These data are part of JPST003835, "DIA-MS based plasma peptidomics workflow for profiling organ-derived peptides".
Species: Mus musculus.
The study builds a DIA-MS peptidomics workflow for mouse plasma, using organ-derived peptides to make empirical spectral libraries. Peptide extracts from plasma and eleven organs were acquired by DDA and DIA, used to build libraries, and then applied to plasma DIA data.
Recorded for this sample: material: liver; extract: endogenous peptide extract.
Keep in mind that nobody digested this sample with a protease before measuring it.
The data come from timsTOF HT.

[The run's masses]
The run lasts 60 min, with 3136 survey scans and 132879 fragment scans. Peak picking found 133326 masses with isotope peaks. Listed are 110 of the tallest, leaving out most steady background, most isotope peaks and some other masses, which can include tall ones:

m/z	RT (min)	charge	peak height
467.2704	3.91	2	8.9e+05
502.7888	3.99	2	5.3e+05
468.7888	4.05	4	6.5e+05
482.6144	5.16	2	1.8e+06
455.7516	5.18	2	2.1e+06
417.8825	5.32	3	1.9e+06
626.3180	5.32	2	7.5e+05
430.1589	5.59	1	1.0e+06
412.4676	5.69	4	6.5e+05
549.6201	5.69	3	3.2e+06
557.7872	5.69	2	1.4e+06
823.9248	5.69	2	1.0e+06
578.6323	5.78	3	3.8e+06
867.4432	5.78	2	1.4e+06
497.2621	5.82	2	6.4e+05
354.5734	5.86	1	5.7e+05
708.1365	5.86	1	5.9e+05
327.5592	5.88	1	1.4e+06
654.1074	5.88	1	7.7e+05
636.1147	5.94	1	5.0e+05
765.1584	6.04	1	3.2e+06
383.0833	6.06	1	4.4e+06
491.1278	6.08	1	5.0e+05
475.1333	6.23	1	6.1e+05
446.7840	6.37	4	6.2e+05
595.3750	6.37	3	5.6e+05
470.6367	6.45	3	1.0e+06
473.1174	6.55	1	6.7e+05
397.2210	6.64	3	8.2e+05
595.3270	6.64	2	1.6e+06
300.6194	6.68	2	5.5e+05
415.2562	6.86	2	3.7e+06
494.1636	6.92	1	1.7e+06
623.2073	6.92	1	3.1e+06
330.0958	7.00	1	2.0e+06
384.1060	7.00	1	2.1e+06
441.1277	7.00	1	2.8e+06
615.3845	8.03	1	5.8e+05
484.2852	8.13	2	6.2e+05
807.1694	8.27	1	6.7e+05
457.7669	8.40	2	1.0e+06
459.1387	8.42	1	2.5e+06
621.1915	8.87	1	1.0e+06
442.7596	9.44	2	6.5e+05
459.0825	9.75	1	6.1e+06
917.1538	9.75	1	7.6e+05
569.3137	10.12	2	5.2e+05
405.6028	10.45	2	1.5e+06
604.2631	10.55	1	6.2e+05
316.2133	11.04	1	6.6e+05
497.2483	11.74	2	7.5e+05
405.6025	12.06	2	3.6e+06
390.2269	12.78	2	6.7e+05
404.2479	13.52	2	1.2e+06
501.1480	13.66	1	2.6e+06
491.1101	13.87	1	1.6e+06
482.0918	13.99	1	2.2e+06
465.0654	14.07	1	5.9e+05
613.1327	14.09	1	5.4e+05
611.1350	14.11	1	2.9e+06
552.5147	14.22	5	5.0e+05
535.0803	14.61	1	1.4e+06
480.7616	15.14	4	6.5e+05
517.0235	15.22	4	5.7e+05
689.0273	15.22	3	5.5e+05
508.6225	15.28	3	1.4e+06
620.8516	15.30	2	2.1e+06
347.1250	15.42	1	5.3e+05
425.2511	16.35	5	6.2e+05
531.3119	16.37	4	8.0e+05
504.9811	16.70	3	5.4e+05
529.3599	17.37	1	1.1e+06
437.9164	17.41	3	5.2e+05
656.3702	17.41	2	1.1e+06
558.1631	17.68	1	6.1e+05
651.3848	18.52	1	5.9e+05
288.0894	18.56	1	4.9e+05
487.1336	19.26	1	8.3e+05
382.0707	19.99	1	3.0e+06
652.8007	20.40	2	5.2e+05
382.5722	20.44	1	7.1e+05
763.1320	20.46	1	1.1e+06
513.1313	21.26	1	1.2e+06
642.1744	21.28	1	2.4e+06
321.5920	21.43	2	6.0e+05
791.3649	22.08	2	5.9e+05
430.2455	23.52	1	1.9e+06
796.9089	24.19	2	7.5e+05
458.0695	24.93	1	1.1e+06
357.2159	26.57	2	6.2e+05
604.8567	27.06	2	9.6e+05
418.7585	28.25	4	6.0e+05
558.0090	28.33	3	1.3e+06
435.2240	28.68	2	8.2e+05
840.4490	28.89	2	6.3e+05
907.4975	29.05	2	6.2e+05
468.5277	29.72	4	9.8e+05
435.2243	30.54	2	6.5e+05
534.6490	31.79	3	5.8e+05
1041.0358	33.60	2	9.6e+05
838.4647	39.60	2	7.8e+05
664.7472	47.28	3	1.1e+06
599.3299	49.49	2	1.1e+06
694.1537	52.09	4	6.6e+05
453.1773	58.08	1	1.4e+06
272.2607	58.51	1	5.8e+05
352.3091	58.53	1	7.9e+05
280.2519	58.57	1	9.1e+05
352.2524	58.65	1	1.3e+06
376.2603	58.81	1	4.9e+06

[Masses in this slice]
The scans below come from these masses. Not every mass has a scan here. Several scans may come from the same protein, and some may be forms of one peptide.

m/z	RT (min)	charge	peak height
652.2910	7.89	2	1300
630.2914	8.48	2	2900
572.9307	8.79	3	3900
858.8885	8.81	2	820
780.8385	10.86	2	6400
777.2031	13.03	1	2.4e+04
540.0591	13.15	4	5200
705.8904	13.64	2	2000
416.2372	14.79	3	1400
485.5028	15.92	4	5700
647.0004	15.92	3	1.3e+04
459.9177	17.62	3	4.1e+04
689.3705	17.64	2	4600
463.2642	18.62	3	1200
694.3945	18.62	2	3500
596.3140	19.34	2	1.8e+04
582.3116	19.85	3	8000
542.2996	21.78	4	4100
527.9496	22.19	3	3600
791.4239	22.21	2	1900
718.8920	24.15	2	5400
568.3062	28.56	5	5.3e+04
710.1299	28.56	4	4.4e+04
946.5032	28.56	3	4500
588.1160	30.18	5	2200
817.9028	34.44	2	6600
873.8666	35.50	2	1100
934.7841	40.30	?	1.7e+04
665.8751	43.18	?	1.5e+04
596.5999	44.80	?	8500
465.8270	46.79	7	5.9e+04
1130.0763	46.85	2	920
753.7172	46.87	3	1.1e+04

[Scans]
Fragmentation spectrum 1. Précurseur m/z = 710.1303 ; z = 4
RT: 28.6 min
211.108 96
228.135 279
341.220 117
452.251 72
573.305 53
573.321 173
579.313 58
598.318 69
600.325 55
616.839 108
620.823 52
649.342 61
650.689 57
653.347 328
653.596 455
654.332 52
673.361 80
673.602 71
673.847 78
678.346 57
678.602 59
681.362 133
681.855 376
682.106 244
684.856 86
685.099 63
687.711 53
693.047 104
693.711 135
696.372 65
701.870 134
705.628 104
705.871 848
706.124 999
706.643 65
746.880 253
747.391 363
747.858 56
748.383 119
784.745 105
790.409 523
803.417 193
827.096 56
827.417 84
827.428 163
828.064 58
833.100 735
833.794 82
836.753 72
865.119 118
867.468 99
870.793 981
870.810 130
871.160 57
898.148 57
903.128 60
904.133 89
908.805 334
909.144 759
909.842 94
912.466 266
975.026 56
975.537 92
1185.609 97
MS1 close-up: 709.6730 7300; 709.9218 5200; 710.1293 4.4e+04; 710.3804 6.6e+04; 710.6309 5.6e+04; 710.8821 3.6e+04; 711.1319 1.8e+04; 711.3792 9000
Annotation:
696.37  y5
573.32  y9^2
681.36  y11^2
746.88  y12^2
803.42  y13^2
867.47  y14^2
975.03  y16^2
693.05  y17^3
747.39  y18^3
833.10  y20^3
870.79  y21^3
653.35  y21^4
908.81  y22^3
681.86  y22^4
228.14  b2
341.22  b3
598.32  b5
616.84  b10^2
790.41  b20^3
211.11  b2-NH3
452.25  b4-NH3
705.63  precursor-H2O^4
705.87  precursor-NH3^4
653.60  y21^4 iso1
682.11  y22^4 iso1
706.12  precursor-NH3^4 iso1
909.14  y22^3 iso1
Peptide: LNLQEYQSKKLMSEHGVRVQRFF
Reliability: secure, 99%
Could also be: none

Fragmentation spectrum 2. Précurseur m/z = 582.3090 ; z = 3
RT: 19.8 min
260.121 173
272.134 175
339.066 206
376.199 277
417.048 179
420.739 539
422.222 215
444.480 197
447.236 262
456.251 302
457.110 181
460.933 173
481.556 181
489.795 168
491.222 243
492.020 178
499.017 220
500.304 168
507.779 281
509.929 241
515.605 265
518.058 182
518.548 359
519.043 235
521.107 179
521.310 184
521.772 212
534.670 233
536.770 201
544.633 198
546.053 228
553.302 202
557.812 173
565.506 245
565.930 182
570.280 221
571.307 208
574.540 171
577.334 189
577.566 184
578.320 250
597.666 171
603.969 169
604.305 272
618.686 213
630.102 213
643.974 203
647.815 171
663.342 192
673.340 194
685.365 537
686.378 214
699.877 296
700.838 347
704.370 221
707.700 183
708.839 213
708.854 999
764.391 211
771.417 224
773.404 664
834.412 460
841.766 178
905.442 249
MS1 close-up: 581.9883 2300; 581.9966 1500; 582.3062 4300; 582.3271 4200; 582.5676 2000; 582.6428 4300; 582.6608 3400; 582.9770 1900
Annotation:
376.20  y3
491.22  y4
604.31  y5
834.41  y7
905.44  y8
708.85  y13^2
515.61  y14^3
420.74  b8^2
456.25  b9^2
521.77  b10^2
571.31  b11^2
685.37  b13^2
272.13  y2-NH3
764.39  y14-NH3^2
686.38  b7-NH3
Peptide: SLKSSLSHAMVIDSRN
Reliability: probable, 90%
Could also be: none

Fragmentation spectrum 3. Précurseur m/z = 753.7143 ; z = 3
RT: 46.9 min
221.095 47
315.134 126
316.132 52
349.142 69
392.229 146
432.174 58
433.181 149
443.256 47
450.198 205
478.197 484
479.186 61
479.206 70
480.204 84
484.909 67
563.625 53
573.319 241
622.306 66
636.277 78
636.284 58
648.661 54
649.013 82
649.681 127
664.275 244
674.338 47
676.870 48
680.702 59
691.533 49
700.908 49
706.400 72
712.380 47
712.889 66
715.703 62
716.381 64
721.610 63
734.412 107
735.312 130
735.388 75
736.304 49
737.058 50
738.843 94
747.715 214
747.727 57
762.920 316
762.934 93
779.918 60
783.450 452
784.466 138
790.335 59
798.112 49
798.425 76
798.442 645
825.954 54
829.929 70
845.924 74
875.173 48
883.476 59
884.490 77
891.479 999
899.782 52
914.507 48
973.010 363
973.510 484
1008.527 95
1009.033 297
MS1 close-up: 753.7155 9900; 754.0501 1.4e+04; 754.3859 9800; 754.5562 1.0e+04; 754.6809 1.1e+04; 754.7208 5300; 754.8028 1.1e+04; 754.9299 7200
Annotation:
573.32  y5
783.45  y7
392.23  y7^2
884.49  y8
734.41  y13^2
762.92  y14^2
798.44  y15^2
891.48  y16^2
973.01  y17^2
1008.53  y18^2
715.70  y19^3
315.13  b4
478.20  b5
664.28  b6
735.31  b7
738.84  b14^2
450.20  a5
636.28  a6
747.72  precursor-H2O^3
973.51  y17^2 iso1
Peptide: GGEAYWAGGLHLYTPLPFRPG
Reliability: probable, 90%
Could also be: none

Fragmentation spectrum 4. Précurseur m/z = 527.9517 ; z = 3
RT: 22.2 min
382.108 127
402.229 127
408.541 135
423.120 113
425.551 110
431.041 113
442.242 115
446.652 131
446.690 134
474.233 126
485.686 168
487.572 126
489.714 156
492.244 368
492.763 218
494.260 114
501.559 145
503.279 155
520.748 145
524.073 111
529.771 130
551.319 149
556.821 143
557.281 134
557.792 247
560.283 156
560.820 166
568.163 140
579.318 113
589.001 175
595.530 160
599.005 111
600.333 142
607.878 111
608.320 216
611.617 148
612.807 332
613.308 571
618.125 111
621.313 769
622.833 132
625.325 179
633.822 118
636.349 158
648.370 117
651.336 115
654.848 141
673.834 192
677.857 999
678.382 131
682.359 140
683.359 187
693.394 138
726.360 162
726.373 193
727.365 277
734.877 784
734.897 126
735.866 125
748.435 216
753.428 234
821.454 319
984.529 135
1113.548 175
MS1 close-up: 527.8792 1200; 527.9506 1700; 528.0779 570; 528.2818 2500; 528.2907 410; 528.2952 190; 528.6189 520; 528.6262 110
Annotation:
693.39  y6
821.45  y7
984.53  y8
492.76  y8^2
1113.55  y9
557.28  y9^2
621.31  y10^2
677.86  y11^2
734.88  y12^2
402.23  y7-H2O^2
612.81  y10-NH3^2
726.36  y12-NH3^2
608.32  b10-NH3^2
Peptide: LNLQEYQSKKLMS
Reliability: secure, 99%
Could also be: none

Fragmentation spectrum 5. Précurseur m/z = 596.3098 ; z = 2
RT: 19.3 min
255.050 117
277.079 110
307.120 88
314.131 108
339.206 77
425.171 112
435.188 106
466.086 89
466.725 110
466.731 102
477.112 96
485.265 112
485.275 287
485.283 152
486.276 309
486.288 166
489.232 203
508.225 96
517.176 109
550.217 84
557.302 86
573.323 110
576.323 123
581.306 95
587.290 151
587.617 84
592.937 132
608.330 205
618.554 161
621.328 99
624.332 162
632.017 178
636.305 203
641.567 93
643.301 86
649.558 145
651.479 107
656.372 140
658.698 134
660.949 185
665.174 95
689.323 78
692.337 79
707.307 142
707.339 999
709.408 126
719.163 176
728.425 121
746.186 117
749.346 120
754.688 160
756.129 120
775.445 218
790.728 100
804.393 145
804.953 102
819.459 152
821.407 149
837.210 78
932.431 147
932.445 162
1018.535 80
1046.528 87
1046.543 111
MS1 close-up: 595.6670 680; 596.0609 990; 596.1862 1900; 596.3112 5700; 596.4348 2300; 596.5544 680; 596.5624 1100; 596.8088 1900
Annotation:
485.28  y4
489.23  b5
636.31  b6
707.34  b7
804.39  b8
932.45  b9
466.73  b9^2
689.32  b7-H2O
339.21  internal PQL
435.19  internal TDFA
Peptide: SGKTDFAPQLQ
Reliability: secure, 98%
Could also be: none

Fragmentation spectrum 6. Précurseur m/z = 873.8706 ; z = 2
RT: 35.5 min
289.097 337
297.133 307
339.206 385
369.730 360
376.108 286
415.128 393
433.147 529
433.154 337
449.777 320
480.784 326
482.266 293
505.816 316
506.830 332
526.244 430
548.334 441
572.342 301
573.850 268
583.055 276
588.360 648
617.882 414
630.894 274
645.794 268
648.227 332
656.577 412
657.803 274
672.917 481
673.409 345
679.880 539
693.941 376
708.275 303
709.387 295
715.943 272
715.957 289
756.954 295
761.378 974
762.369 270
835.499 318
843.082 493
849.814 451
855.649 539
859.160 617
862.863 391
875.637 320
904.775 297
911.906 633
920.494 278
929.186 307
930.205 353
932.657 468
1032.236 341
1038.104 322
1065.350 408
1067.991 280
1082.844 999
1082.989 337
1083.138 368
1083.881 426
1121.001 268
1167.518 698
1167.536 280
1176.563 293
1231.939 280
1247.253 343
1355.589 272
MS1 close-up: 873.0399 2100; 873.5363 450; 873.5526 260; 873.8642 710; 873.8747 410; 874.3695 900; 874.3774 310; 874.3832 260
Annotation:
761.38  y9
1167.54  y13
657.80  y14^2
415.13  b4-H2O
Peptide: [Acetyl]-MDSGFGSDFGGTGGGKLD
Reliability: uncertain, 60%
Could also be: none

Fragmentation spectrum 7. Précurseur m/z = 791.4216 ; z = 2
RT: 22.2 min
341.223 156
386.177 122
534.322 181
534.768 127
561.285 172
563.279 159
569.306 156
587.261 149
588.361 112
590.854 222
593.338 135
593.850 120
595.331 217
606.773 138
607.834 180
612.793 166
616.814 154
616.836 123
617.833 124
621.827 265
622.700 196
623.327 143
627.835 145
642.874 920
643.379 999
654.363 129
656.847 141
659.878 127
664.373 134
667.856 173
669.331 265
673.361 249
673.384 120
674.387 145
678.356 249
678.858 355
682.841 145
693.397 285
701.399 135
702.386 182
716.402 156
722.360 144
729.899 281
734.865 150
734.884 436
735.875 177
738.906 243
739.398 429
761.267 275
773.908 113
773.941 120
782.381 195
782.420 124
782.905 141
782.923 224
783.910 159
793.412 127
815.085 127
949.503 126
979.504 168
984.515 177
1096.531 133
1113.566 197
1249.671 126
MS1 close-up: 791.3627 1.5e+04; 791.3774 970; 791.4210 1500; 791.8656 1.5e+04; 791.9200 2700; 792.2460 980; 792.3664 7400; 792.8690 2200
The same neutral mass as scan 4, in a different charge state and at about the same time. Shared peaks include that scan's y6, y8, y9 and y12^2.
Annotation:
693.40  y6
984.52  y8
1113.57  y9
734.88  y12^2
341.22  b3
616.84  b10^2
673.38  b11^2
738.91  b12^2
588.36  y5-H2O
1096.53  y9-NH3
612.79  y10-NH3^2
669.33  y11-NH3^2
607.83  b10-H2O^2
664.37  b11-H2O^2
729.90  b12-H2O^2
782.42  precursor-H2O^2
782.91  precursor-NH3^2
782.92  precursor-H2O^2 iso1
Peptide: LNLQEYQSKKLMS
Reliability: secure, 99%
Could also be: none

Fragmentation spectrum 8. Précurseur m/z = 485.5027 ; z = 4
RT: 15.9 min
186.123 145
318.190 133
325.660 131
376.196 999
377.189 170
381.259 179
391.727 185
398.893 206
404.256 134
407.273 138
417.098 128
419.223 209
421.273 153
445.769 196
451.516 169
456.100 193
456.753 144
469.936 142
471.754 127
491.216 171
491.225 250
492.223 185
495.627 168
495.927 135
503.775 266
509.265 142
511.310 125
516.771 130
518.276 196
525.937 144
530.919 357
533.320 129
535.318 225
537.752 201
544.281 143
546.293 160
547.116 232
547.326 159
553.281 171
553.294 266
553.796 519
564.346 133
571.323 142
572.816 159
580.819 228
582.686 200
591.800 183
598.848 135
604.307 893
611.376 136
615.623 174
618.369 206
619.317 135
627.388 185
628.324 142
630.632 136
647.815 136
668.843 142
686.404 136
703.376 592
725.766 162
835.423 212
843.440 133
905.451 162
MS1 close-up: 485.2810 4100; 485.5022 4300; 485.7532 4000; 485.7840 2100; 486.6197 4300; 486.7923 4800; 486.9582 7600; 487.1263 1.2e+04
Compared with scan 2, the neutral mass is about 194.08 Da heavier. Recurring here: that scan's y3, y4, y5 and y8. Shifted by that mass, divided by the ion's charge: that scan's b9^2 to 553.29 (b11^2 here).
Annotation:
376.20  y3
491.23  y4
604.31  y5
703.38  y6
905.45  y8
377.19  y10^3
553.29  b11^2
509.27  b10-NH3^2
Peptide: GHSLKSSLSHAMVIDSRN
Reliability: probable, 90%
Could also be: none

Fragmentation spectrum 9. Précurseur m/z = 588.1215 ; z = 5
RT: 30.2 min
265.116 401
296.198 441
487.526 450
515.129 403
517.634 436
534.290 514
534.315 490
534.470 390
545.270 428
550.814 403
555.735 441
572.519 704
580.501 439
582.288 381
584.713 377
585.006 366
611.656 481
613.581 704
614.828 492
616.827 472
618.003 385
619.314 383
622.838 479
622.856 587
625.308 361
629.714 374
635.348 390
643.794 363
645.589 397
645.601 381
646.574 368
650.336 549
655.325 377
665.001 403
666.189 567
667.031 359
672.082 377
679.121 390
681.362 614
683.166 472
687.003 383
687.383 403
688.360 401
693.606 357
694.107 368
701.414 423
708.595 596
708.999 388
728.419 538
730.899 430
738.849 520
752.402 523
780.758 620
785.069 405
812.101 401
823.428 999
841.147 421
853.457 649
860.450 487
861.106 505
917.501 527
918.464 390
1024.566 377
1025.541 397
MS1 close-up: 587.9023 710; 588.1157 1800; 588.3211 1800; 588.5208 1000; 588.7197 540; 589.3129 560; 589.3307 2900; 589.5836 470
Against scan 1, this peptide measures about 99.08 Da heavier. The peaks in common include that scan's b10^2. Shifted by that mass, divided by the ion's charge: that scan's y9^2 to 622.86 (y10^2 here), y11^2 to 730.90 (y12^2 here), y16^2 to 1024.57 (y17^2 here).
Annotation:
622.86  y10^2
687.38  y11^2
730.90  y12^2
1024.57  y17^2
823.43  y20^3
616.83  b10^2
584.71  precursor-NH3^5
Peptide: LNLQEYQSKKLMSEHGVRVQRFFV
Reliability: probable, 90%
Could also be: none

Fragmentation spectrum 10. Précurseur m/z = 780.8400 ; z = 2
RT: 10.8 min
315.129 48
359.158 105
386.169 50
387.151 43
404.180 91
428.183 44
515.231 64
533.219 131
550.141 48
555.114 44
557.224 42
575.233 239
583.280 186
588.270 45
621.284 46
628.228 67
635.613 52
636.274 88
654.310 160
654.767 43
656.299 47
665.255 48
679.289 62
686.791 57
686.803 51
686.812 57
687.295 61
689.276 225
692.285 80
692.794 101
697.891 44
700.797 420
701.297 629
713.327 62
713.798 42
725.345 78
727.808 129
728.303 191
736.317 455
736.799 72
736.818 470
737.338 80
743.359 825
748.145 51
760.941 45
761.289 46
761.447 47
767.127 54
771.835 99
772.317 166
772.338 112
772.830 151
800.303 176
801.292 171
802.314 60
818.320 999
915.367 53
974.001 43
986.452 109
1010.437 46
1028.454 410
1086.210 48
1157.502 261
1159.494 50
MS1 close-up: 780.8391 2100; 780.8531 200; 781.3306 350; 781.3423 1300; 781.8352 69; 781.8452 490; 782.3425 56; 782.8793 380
Annotation:
404.18  y4
533.22  y5
743.36  y7
986.45  y9
359.16  b3
575.23  b5
689.28  b6
818.32  b7
915.37  b8
1028.45  b9
1157.50  b10
636.27  b11^2
700.80  b12^2
736.32  b13^2
386.17  y4-H2O
387.15  y4-NH3
725.35  y7-H2O
428.18  b4-H2O
557.22  b5-H2O
800.30  b7-H2O
801.29  b7-NH3
1010.44  b9-H2O
692.29  b12-NH3^2
727.81  b13-NH3^2
771.84  precursor-H2O^2
315.13  internal NEA
654.31  internal PIENEA
701.30  b12^2 iso1
728.30  b13-NH3^2 iso1
736.82  b13^2 iso1
772.34  precursor-H2O^2 iso1
Peptide: DDKSENEPIENEAA
Reliability: secure, 99%
Could also be: none

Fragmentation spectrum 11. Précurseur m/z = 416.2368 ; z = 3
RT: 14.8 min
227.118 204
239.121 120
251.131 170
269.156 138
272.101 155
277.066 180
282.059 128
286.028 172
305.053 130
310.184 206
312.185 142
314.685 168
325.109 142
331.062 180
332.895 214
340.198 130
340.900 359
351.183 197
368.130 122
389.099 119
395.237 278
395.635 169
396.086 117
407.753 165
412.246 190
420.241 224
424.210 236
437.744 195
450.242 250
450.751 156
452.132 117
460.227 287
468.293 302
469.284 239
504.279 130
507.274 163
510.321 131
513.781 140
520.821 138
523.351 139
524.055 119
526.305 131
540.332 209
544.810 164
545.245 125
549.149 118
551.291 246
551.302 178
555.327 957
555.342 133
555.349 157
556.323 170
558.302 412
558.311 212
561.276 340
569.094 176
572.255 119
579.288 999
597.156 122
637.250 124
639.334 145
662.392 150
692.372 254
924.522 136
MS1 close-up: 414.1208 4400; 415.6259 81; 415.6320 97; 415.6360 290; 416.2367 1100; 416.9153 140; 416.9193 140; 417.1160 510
Annotation:
340.20  y3
468.29  y4
555.33  y5
579.29  b5
692.37  b6
558.30  b10^2
460.23  b4-H2O
561.28  b5-H2O
551.29  a5
Peptide: SRFSTLSKAHL
Reliability: secure, 99%
Could also be: none

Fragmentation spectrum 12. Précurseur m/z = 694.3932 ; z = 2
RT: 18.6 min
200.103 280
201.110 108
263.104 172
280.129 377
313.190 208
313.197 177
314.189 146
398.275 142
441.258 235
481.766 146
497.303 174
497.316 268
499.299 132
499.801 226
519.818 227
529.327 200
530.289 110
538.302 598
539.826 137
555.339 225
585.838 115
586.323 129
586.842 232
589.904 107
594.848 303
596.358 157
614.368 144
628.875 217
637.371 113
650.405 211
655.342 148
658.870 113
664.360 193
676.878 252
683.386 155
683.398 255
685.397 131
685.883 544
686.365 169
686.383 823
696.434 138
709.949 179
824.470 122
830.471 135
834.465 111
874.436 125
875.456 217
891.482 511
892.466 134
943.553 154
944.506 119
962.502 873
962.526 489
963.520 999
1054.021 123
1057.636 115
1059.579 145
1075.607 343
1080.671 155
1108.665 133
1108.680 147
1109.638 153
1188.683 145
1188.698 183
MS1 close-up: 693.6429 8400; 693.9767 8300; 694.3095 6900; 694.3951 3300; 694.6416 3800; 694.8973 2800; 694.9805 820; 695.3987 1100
Annotation:
280.13  y2
834.47  y8
891.48  y9
962.53  y10
481.77  y10^2
1075.61  y11
538.30  y11^2
1188.68  y12
594.85  y12^2
658.87  y13^2
200.10  b2
313.19  b3
497.30  b5
824.47  b9
1108.67  b12
263.10  y2-NH3
874.44  y9-NH3
586.32  y12-NH3^2
1080.67  a12
685.40  precursor-H2O^2
685.88  precursor-NH3^2
686.38  precursor-NH3^2 iso1
Peptide: AQILAGGRGKGVFN
Reliability: secure, 99%
Could also be: none

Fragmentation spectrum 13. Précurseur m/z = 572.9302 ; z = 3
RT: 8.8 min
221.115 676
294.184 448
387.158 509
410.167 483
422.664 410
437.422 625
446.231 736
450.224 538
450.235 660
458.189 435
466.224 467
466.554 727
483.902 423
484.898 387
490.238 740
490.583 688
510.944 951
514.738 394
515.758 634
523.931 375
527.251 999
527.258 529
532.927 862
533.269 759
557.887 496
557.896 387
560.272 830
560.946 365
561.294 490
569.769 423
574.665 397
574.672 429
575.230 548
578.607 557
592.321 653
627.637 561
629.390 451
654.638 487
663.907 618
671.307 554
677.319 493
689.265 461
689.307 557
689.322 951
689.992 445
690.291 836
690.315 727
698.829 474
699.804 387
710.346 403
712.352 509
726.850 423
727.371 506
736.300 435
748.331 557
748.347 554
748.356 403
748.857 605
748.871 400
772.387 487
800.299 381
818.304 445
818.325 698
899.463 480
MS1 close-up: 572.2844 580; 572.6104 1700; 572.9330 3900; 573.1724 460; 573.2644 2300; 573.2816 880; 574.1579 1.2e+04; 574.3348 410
Relative to scan 10, the neutral mass is about 156.10 Da heavier. The peaks in common include that scan's b5, b6, b7 and b13^2. Shifted by that mass: scan 10's y4 to 560.27 (y5 here), y5 to 689.32 (y6 here), y7 to 899.46 (y8 here).
Annotation:
446.23  y4
560.27  y5
689.32  y6
899.46  y8
450.24  y8^2
575.23  b5
689.27  b6
818.33  b7
458.19  b8^2
514.74  b9^2
736.30  b13^2
671.31  y6-H2O
800.30  b7-H2O
Peptide: DDKSENEPIENEAAR
Reliability: secure, 99%
Could also be: none

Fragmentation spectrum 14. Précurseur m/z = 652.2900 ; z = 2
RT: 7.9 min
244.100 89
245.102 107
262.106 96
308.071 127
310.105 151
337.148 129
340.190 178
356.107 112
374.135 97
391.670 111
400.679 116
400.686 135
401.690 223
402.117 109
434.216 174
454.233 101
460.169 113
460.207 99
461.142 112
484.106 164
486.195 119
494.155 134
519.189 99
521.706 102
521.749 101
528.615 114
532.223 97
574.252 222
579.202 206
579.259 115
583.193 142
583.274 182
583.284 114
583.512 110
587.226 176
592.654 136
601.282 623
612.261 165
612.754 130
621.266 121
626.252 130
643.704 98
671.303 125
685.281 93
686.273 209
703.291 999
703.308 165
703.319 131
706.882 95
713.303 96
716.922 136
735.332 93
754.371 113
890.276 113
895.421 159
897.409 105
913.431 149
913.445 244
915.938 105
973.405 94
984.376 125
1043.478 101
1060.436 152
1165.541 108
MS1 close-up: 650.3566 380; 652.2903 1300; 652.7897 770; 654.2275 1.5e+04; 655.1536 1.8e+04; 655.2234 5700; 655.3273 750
Annotation:
262.11  y2
601.28  y5
973.41  y8
1060.44  y9
460.21  b4
574.25  b5
703.29  b6
400.68  b7^2
913.43  b8
521.75  b9^2
583.27  y5-H2O
713.30  y6-NH3
685.28  b6-H2O
686.27  b6-NH3
391.67  b7-H2O^2
895.42  b8-H2O
340.19  internal EPI
454.23  internal NEPI
460.17  internal SENE
Peptide: DKSENEPIENE
Reliability: secure, 99%
Could also be: none

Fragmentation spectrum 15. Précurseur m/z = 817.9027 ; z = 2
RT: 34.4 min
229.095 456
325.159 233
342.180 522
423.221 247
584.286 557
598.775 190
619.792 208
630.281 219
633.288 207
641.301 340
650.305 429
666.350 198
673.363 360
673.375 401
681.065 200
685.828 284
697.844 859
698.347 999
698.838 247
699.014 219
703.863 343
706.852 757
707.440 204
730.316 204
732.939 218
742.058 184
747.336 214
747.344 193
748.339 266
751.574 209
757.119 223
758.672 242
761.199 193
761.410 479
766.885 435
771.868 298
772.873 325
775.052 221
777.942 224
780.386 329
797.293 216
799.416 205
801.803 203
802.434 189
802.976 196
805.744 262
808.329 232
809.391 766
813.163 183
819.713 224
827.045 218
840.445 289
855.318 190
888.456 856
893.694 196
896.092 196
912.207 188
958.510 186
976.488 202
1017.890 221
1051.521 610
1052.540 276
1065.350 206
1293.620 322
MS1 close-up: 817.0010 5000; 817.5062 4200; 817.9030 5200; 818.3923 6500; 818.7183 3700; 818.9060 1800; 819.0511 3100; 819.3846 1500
Annotation:
423.22  y4
673.36  y6
888.46  y8
1051.52  y9
1293.62  y11
703.86  y12^2
229.10  b2
342.18  b3
584.29  b5
747.34  b6
650.31  b11^2
706.85  b12^2
780.39  b13^2
730.32  b6-NH3
641.30  b11-H2O^2
697.84  b12-H2O^2
698.35  b12-NH3^2
771.87  b13-NH3^2
809.39  precursor-NH3^2
Peptide: NNLNQYSQHISLFG
Reliability: secure, 99%
Could also be: none

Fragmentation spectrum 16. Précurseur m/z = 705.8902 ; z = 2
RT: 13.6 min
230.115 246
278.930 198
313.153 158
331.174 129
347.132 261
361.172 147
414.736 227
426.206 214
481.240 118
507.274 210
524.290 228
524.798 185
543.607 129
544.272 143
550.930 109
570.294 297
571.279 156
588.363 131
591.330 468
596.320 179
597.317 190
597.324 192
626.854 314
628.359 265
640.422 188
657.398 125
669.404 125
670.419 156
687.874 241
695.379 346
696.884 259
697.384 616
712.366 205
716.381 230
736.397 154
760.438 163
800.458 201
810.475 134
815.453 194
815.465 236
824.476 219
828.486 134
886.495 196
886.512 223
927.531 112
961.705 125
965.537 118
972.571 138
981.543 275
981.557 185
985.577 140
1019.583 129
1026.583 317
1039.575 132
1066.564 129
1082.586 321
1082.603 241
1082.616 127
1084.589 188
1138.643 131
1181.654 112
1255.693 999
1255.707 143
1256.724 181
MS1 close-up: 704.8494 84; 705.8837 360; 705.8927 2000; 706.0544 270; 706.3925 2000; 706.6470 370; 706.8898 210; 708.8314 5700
Annotation:
426.21  y4
596.32  y6
695.38  y7
981.54  y10
1082.60  y11
1181.65  y12
591.33  y12^2
626.85  y13^2
230.12  b3
716.38  b8
815.47  b9
886.50  b10
985.58  b11
1255.71  b14
628.36  b14^2
570.29  b7-H2O
1082.59  b12-NH3
1138.64  b13-H2O
696.88  precursor-H2O^2
697.38  precursor-NH3^2
Peptide: GTAVTSAKVAVNGVH
Reliability: secure, 99%
Could also be: none

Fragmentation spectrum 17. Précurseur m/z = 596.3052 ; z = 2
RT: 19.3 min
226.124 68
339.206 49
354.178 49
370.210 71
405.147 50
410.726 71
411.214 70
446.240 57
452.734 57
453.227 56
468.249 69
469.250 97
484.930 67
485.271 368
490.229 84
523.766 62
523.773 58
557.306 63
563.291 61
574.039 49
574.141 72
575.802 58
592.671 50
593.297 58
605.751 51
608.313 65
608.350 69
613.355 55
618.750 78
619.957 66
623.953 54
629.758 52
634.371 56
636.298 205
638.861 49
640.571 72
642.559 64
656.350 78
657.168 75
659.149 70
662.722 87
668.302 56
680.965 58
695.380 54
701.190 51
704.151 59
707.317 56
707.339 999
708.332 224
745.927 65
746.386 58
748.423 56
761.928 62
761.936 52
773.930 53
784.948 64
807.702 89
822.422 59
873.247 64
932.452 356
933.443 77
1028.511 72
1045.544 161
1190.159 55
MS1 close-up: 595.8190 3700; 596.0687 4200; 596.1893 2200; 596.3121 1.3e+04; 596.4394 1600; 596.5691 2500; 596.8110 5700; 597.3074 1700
Same precursor as scan 5 and at about the same time. Recurring here: that scan's b6, b7, b9 and y4.
Annotation:
485.27  y4
636.30  b6
707.34  b7
354.18  b7^2
932.45  b9
1045.54  b10
370.21  y3-H2O
468.25  y4-NH3
1028.51  b10-NH3
339.21  internal PQL
Peptide: SGKTDFAPQLQ
Reliability: probable, 90%
Could also be: none

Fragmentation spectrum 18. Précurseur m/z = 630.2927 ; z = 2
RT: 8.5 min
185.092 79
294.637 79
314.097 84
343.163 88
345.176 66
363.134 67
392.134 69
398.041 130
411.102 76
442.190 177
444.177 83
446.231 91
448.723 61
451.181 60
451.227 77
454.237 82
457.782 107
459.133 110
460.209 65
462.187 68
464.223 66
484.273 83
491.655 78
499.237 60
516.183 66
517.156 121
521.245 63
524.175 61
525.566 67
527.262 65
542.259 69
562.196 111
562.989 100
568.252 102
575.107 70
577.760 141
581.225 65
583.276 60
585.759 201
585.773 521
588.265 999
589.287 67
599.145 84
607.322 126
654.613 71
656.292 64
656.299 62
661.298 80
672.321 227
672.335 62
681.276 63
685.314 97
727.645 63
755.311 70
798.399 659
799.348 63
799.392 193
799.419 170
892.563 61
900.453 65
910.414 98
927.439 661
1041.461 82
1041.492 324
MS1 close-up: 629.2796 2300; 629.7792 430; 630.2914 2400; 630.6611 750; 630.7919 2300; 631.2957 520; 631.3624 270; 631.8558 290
Annotation:
462.19  y4
672.32  y6
345.18  b3
588.27  b5
294.64  b5^2
685.31  b6
343.16  b6^2
798.40  b7
927.44  b8
464.22  b8^2
1041.49  b9
521.25  b9^2
585.77  b10^2
444.18  y4-H2O
442.19  b4-NH3
910.41  b8-NH3
583.28  internal PIENE
Peptide: KSENEPIENEA
Reliability: secure, 99%
Could also be: none

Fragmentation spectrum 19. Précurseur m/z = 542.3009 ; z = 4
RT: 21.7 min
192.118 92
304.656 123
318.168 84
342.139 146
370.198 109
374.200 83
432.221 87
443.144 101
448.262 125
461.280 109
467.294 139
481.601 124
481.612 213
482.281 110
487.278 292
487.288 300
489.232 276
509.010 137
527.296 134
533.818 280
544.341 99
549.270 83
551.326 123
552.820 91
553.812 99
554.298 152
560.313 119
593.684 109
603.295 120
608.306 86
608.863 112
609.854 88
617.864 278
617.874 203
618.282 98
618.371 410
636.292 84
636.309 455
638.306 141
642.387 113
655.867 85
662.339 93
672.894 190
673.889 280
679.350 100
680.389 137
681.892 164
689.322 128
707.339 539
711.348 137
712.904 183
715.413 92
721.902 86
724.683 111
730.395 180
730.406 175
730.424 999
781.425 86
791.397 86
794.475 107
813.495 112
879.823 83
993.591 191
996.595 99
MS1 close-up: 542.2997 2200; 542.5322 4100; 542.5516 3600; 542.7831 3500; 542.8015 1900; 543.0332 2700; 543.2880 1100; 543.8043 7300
Relative to scan 5, the neutral mass is about 974.57 Da heavier. The peaks in common include scan 5's b5, b6 and b7.
Annotation:
551.33  y4
993.59  y8
617.86  y10^2
681.89  y11^2
730.42  y12^2
487.29  y12^3
374.20  b4
489.23  b5
636.29  b6
707.34  b7
552.82  y9-NH3^2
608.86  y10-H2O^2
672.89  y11-H2O^2
721.90  y12-NH3^2
618.28  b6-H2O
689.32  b7-H2O
608.31  a6
618.37  y10^2 iso1
Peptide: SGKTDFAPQLQSLNKKRFT
Reliability: probable, 90%
Could also be: none

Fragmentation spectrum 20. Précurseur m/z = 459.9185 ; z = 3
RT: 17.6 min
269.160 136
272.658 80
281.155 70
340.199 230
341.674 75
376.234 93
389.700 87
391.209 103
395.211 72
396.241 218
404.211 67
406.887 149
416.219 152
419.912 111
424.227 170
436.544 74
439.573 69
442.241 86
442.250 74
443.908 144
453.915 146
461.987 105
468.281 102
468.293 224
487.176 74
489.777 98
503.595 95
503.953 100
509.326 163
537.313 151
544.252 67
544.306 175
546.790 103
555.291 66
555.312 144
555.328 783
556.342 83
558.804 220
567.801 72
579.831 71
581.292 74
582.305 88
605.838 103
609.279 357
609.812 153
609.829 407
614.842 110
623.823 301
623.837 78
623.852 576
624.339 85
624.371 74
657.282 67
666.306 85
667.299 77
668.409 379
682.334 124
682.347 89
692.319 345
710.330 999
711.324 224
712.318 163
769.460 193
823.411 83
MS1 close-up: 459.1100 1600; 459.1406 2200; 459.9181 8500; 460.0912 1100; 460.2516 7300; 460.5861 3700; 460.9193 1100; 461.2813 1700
Against scan 11, this peptide measures about 131.05 Da heavier. Recurring here: that scan's y3, y4 and y5. Moved by the same mass, divided by the ion's charge: scan 11's b5 to 710.33 (b6 here), b6 to 823.41 (b7 here), b10^2 to 623.82 (b11^2 here).
Annotation:
269.16  y2
340.20  y3
468.29  y4
555.33  y5
668.41  y6
769.46  y7
623.85  y11^2
609.28  b5
710.33  b6
823.41  b7
555.29  b10^2
623.82  b11^2
537.31  y5-H2O
376.23  y7-H2O^2
614.84  y11-H2O^2
692.32  b6-H2O
546.79  b10-NH3^2
682.33  a6
453.92  precursor-H2O^3
391.21  internal SRF
Peptide: MSRFSTLSKAHL
Reliability: secure, 99%
Could also be: none

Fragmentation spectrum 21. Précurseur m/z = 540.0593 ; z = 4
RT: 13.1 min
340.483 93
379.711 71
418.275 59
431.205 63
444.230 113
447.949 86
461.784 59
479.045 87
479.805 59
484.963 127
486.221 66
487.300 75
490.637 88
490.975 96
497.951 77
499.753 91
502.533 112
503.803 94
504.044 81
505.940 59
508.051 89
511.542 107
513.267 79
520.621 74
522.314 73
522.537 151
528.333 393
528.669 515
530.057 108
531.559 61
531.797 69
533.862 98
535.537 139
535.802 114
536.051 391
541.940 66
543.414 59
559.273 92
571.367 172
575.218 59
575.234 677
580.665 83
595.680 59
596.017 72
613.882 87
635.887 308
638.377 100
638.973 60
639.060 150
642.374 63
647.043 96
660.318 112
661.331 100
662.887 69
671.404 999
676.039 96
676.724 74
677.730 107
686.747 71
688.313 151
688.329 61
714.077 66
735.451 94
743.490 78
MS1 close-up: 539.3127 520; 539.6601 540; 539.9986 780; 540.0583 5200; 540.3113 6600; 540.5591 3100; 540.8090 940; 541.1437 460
Annotation:
487.30  y4
743.49  y6
571.37  y9^2
635.89  y10^2
671.40  y11^2
735.45  y12^2
490.64  y12^3
528.33  y13^3
595.68  y15^3
638.38  y16^3
676.72  y17^3
575.23  b5
688.31  b6
444.23  b8^2
662.89  y11-NH3^2
499.75  b9-H2O^2
660.32  a6
535.80  precursor-NH3^4
490.98  y12^3 iso1
528.67  y13^3 iso1
596.02  y15^3 iso1
Peptide: [Acetyl]-SDKSDLKAELERKKQRLA
Reliability: secure, 99%
Could also be: none

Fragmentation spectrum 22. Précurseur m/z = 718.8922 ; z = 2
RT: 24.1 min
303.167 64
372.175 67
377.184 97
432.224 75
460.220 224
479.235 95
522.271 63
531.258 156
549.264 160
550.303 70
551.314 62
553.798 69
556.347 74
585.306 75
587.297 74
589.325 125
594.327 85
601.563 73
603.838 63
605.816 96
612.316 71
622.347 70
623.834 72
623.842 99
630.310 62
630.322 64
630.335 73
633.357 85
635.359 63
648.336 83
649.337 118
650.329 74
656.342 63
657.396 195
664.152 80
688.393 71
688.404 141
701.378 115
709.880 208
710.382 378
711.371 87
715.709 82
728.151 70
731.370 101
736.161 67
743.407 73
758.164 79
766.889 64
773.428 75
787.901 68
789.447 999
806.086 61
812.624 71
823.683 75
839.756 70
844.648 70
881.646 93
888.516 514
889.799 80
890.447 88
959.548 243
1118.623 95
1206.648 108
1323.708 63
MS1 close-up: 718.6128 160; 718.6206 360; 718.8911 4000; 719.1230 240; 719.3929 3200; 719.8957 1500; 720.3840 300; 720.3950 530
Annotation:
303.17  y3
688.40  y7
789.45  y8
888.52  y9
959.55  y10
377.18  b4
549.26  b6
648.34  b7
550.30  y12-H2O^2
623.84  y13-H2O^2
460.22  b5-H2O
531.26  b6-H2O
630.32  b7-H2O
731.37  b8-H2O
594.33  b13-H2O^2
709.88  precursor-H2O^2
710.38  precursor-NH3^2
Peptide: ATFGTAVTSAKVAVN
Reliability: probable, 90%
Could also be: none

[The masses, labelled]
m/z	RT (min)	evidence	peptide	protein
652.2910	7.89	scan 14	DKSENEPIENE	Suclg2
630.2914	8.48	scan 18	KSENEPIENEA	Suclg2
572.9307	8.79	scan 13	DDKSENEPIENEAAR	Suclg2
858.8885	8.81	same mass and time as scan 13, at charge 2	DDKSENEPIENEAAR	Suclg2
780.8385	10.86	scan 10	DDKSENEPIENEAA	Suclg2
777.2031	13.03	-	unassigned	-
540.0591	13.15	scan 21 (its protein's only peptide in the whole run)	[Acetyl]-SDKSDLKAELERKKQRLA	Dync1i2 (or a close relative) (rests on one peptide)
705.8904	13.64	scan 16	GTAVTSAKVAVNGVH	Bphl
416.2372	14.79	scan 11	SRFSTLSKAHL	Pipox
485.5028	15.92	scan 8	GHSLKSSLSHAMVIDSRN	Samm50
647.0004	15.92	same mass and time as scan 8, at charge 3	GHSLKSSLSHAMVIDSRN	Samm50
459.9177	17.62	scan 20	MSRFSTLSKAHL	Pipox
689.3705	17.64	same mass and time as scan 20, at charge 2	MSRFSTLSKAHL	Pipox
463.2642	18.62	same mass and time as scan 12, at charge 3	AQILAGGRGKGVFN	Suclg2
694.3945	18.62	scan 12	AQILAGGRGKGVFN	Suclg2
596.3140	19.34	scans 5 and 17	SGKTDFAPQLQ	Bphl
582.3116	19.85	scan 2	SLKSSLSHAMVIDSRN	Samm50
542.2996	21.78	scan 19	SGKTDFAPQLQSLNKKRFT	Bphl
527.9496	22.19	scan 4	LNLQEYQSKKLMS	Suclg2
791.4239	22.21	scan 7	LNLQEYQSKKLMS	Suclg2
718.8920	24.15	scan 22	ATFGTAVTSAKVAVN	Bphl
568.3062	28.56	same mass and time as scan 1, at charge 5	LNLQEYQSKKLMSEHGVRVQRFF	Suclg2
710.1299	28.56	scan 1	LNLQEYQSKKLMSEHGVRVQRFF	Suclg2
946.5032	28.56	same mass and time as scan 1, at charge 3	LNLQEYQSKKLMSEHGVRVQRFF	Suclg2
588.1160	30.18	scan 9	LNLQEYQSKKLMSEHGVRVQRFFV	Suclg2
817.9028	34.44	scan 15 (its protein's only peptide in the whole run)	NNLNQYSQHISLFG	Nostrin (rests on one peptide)
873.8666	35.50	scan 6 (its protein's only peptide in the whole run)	[Acetyl]-MDSGFGSDFGGTGGGKLD (uncertain)	Timm13, if the peptide is right (rests on one peptide)
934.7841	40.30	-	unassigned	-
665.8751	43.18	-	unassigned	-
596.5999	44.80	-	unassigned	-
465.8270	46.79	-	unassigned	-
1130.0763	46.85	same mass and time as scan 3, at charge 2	GGEAYWAGGLHLYTPLPFRPG	Samm50
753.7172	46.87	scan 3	GGEAYWAGGLHLYTPLPFRPG	Samm50

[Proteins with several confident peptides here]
- Scans 1, 4, 7, 9, 10, 12, 13, 14 and 18: 8 peptides of Succinate--CoA ligase [GDP-forming] subunit beta, mitochondrial (Suclg2, Q9Z2I8). These scans cover residues 39-62, 85-98 and 278-292 of its 433 residues.
- Scans 2, 3 and 8: 3 peptides of Sorting and assembly machinery component 50 homolog (Samm50, Q8BGH2). These scans cover residues 251-268 and 363-383 of its 469 residues.
- Scans 5, 16, 17, 19 and 22: 4 peptides of Serine hydrolase BPHL (Bphl, Q8R164). These scans cover residues 33-50 and 72-90 of its 291 residues.
- Scans 11 and 20: 2 peptides of Peroxisomal sarcosine oxidase (Pipox, Q9D826). These scans cover residues 379-390 of its 390 residues.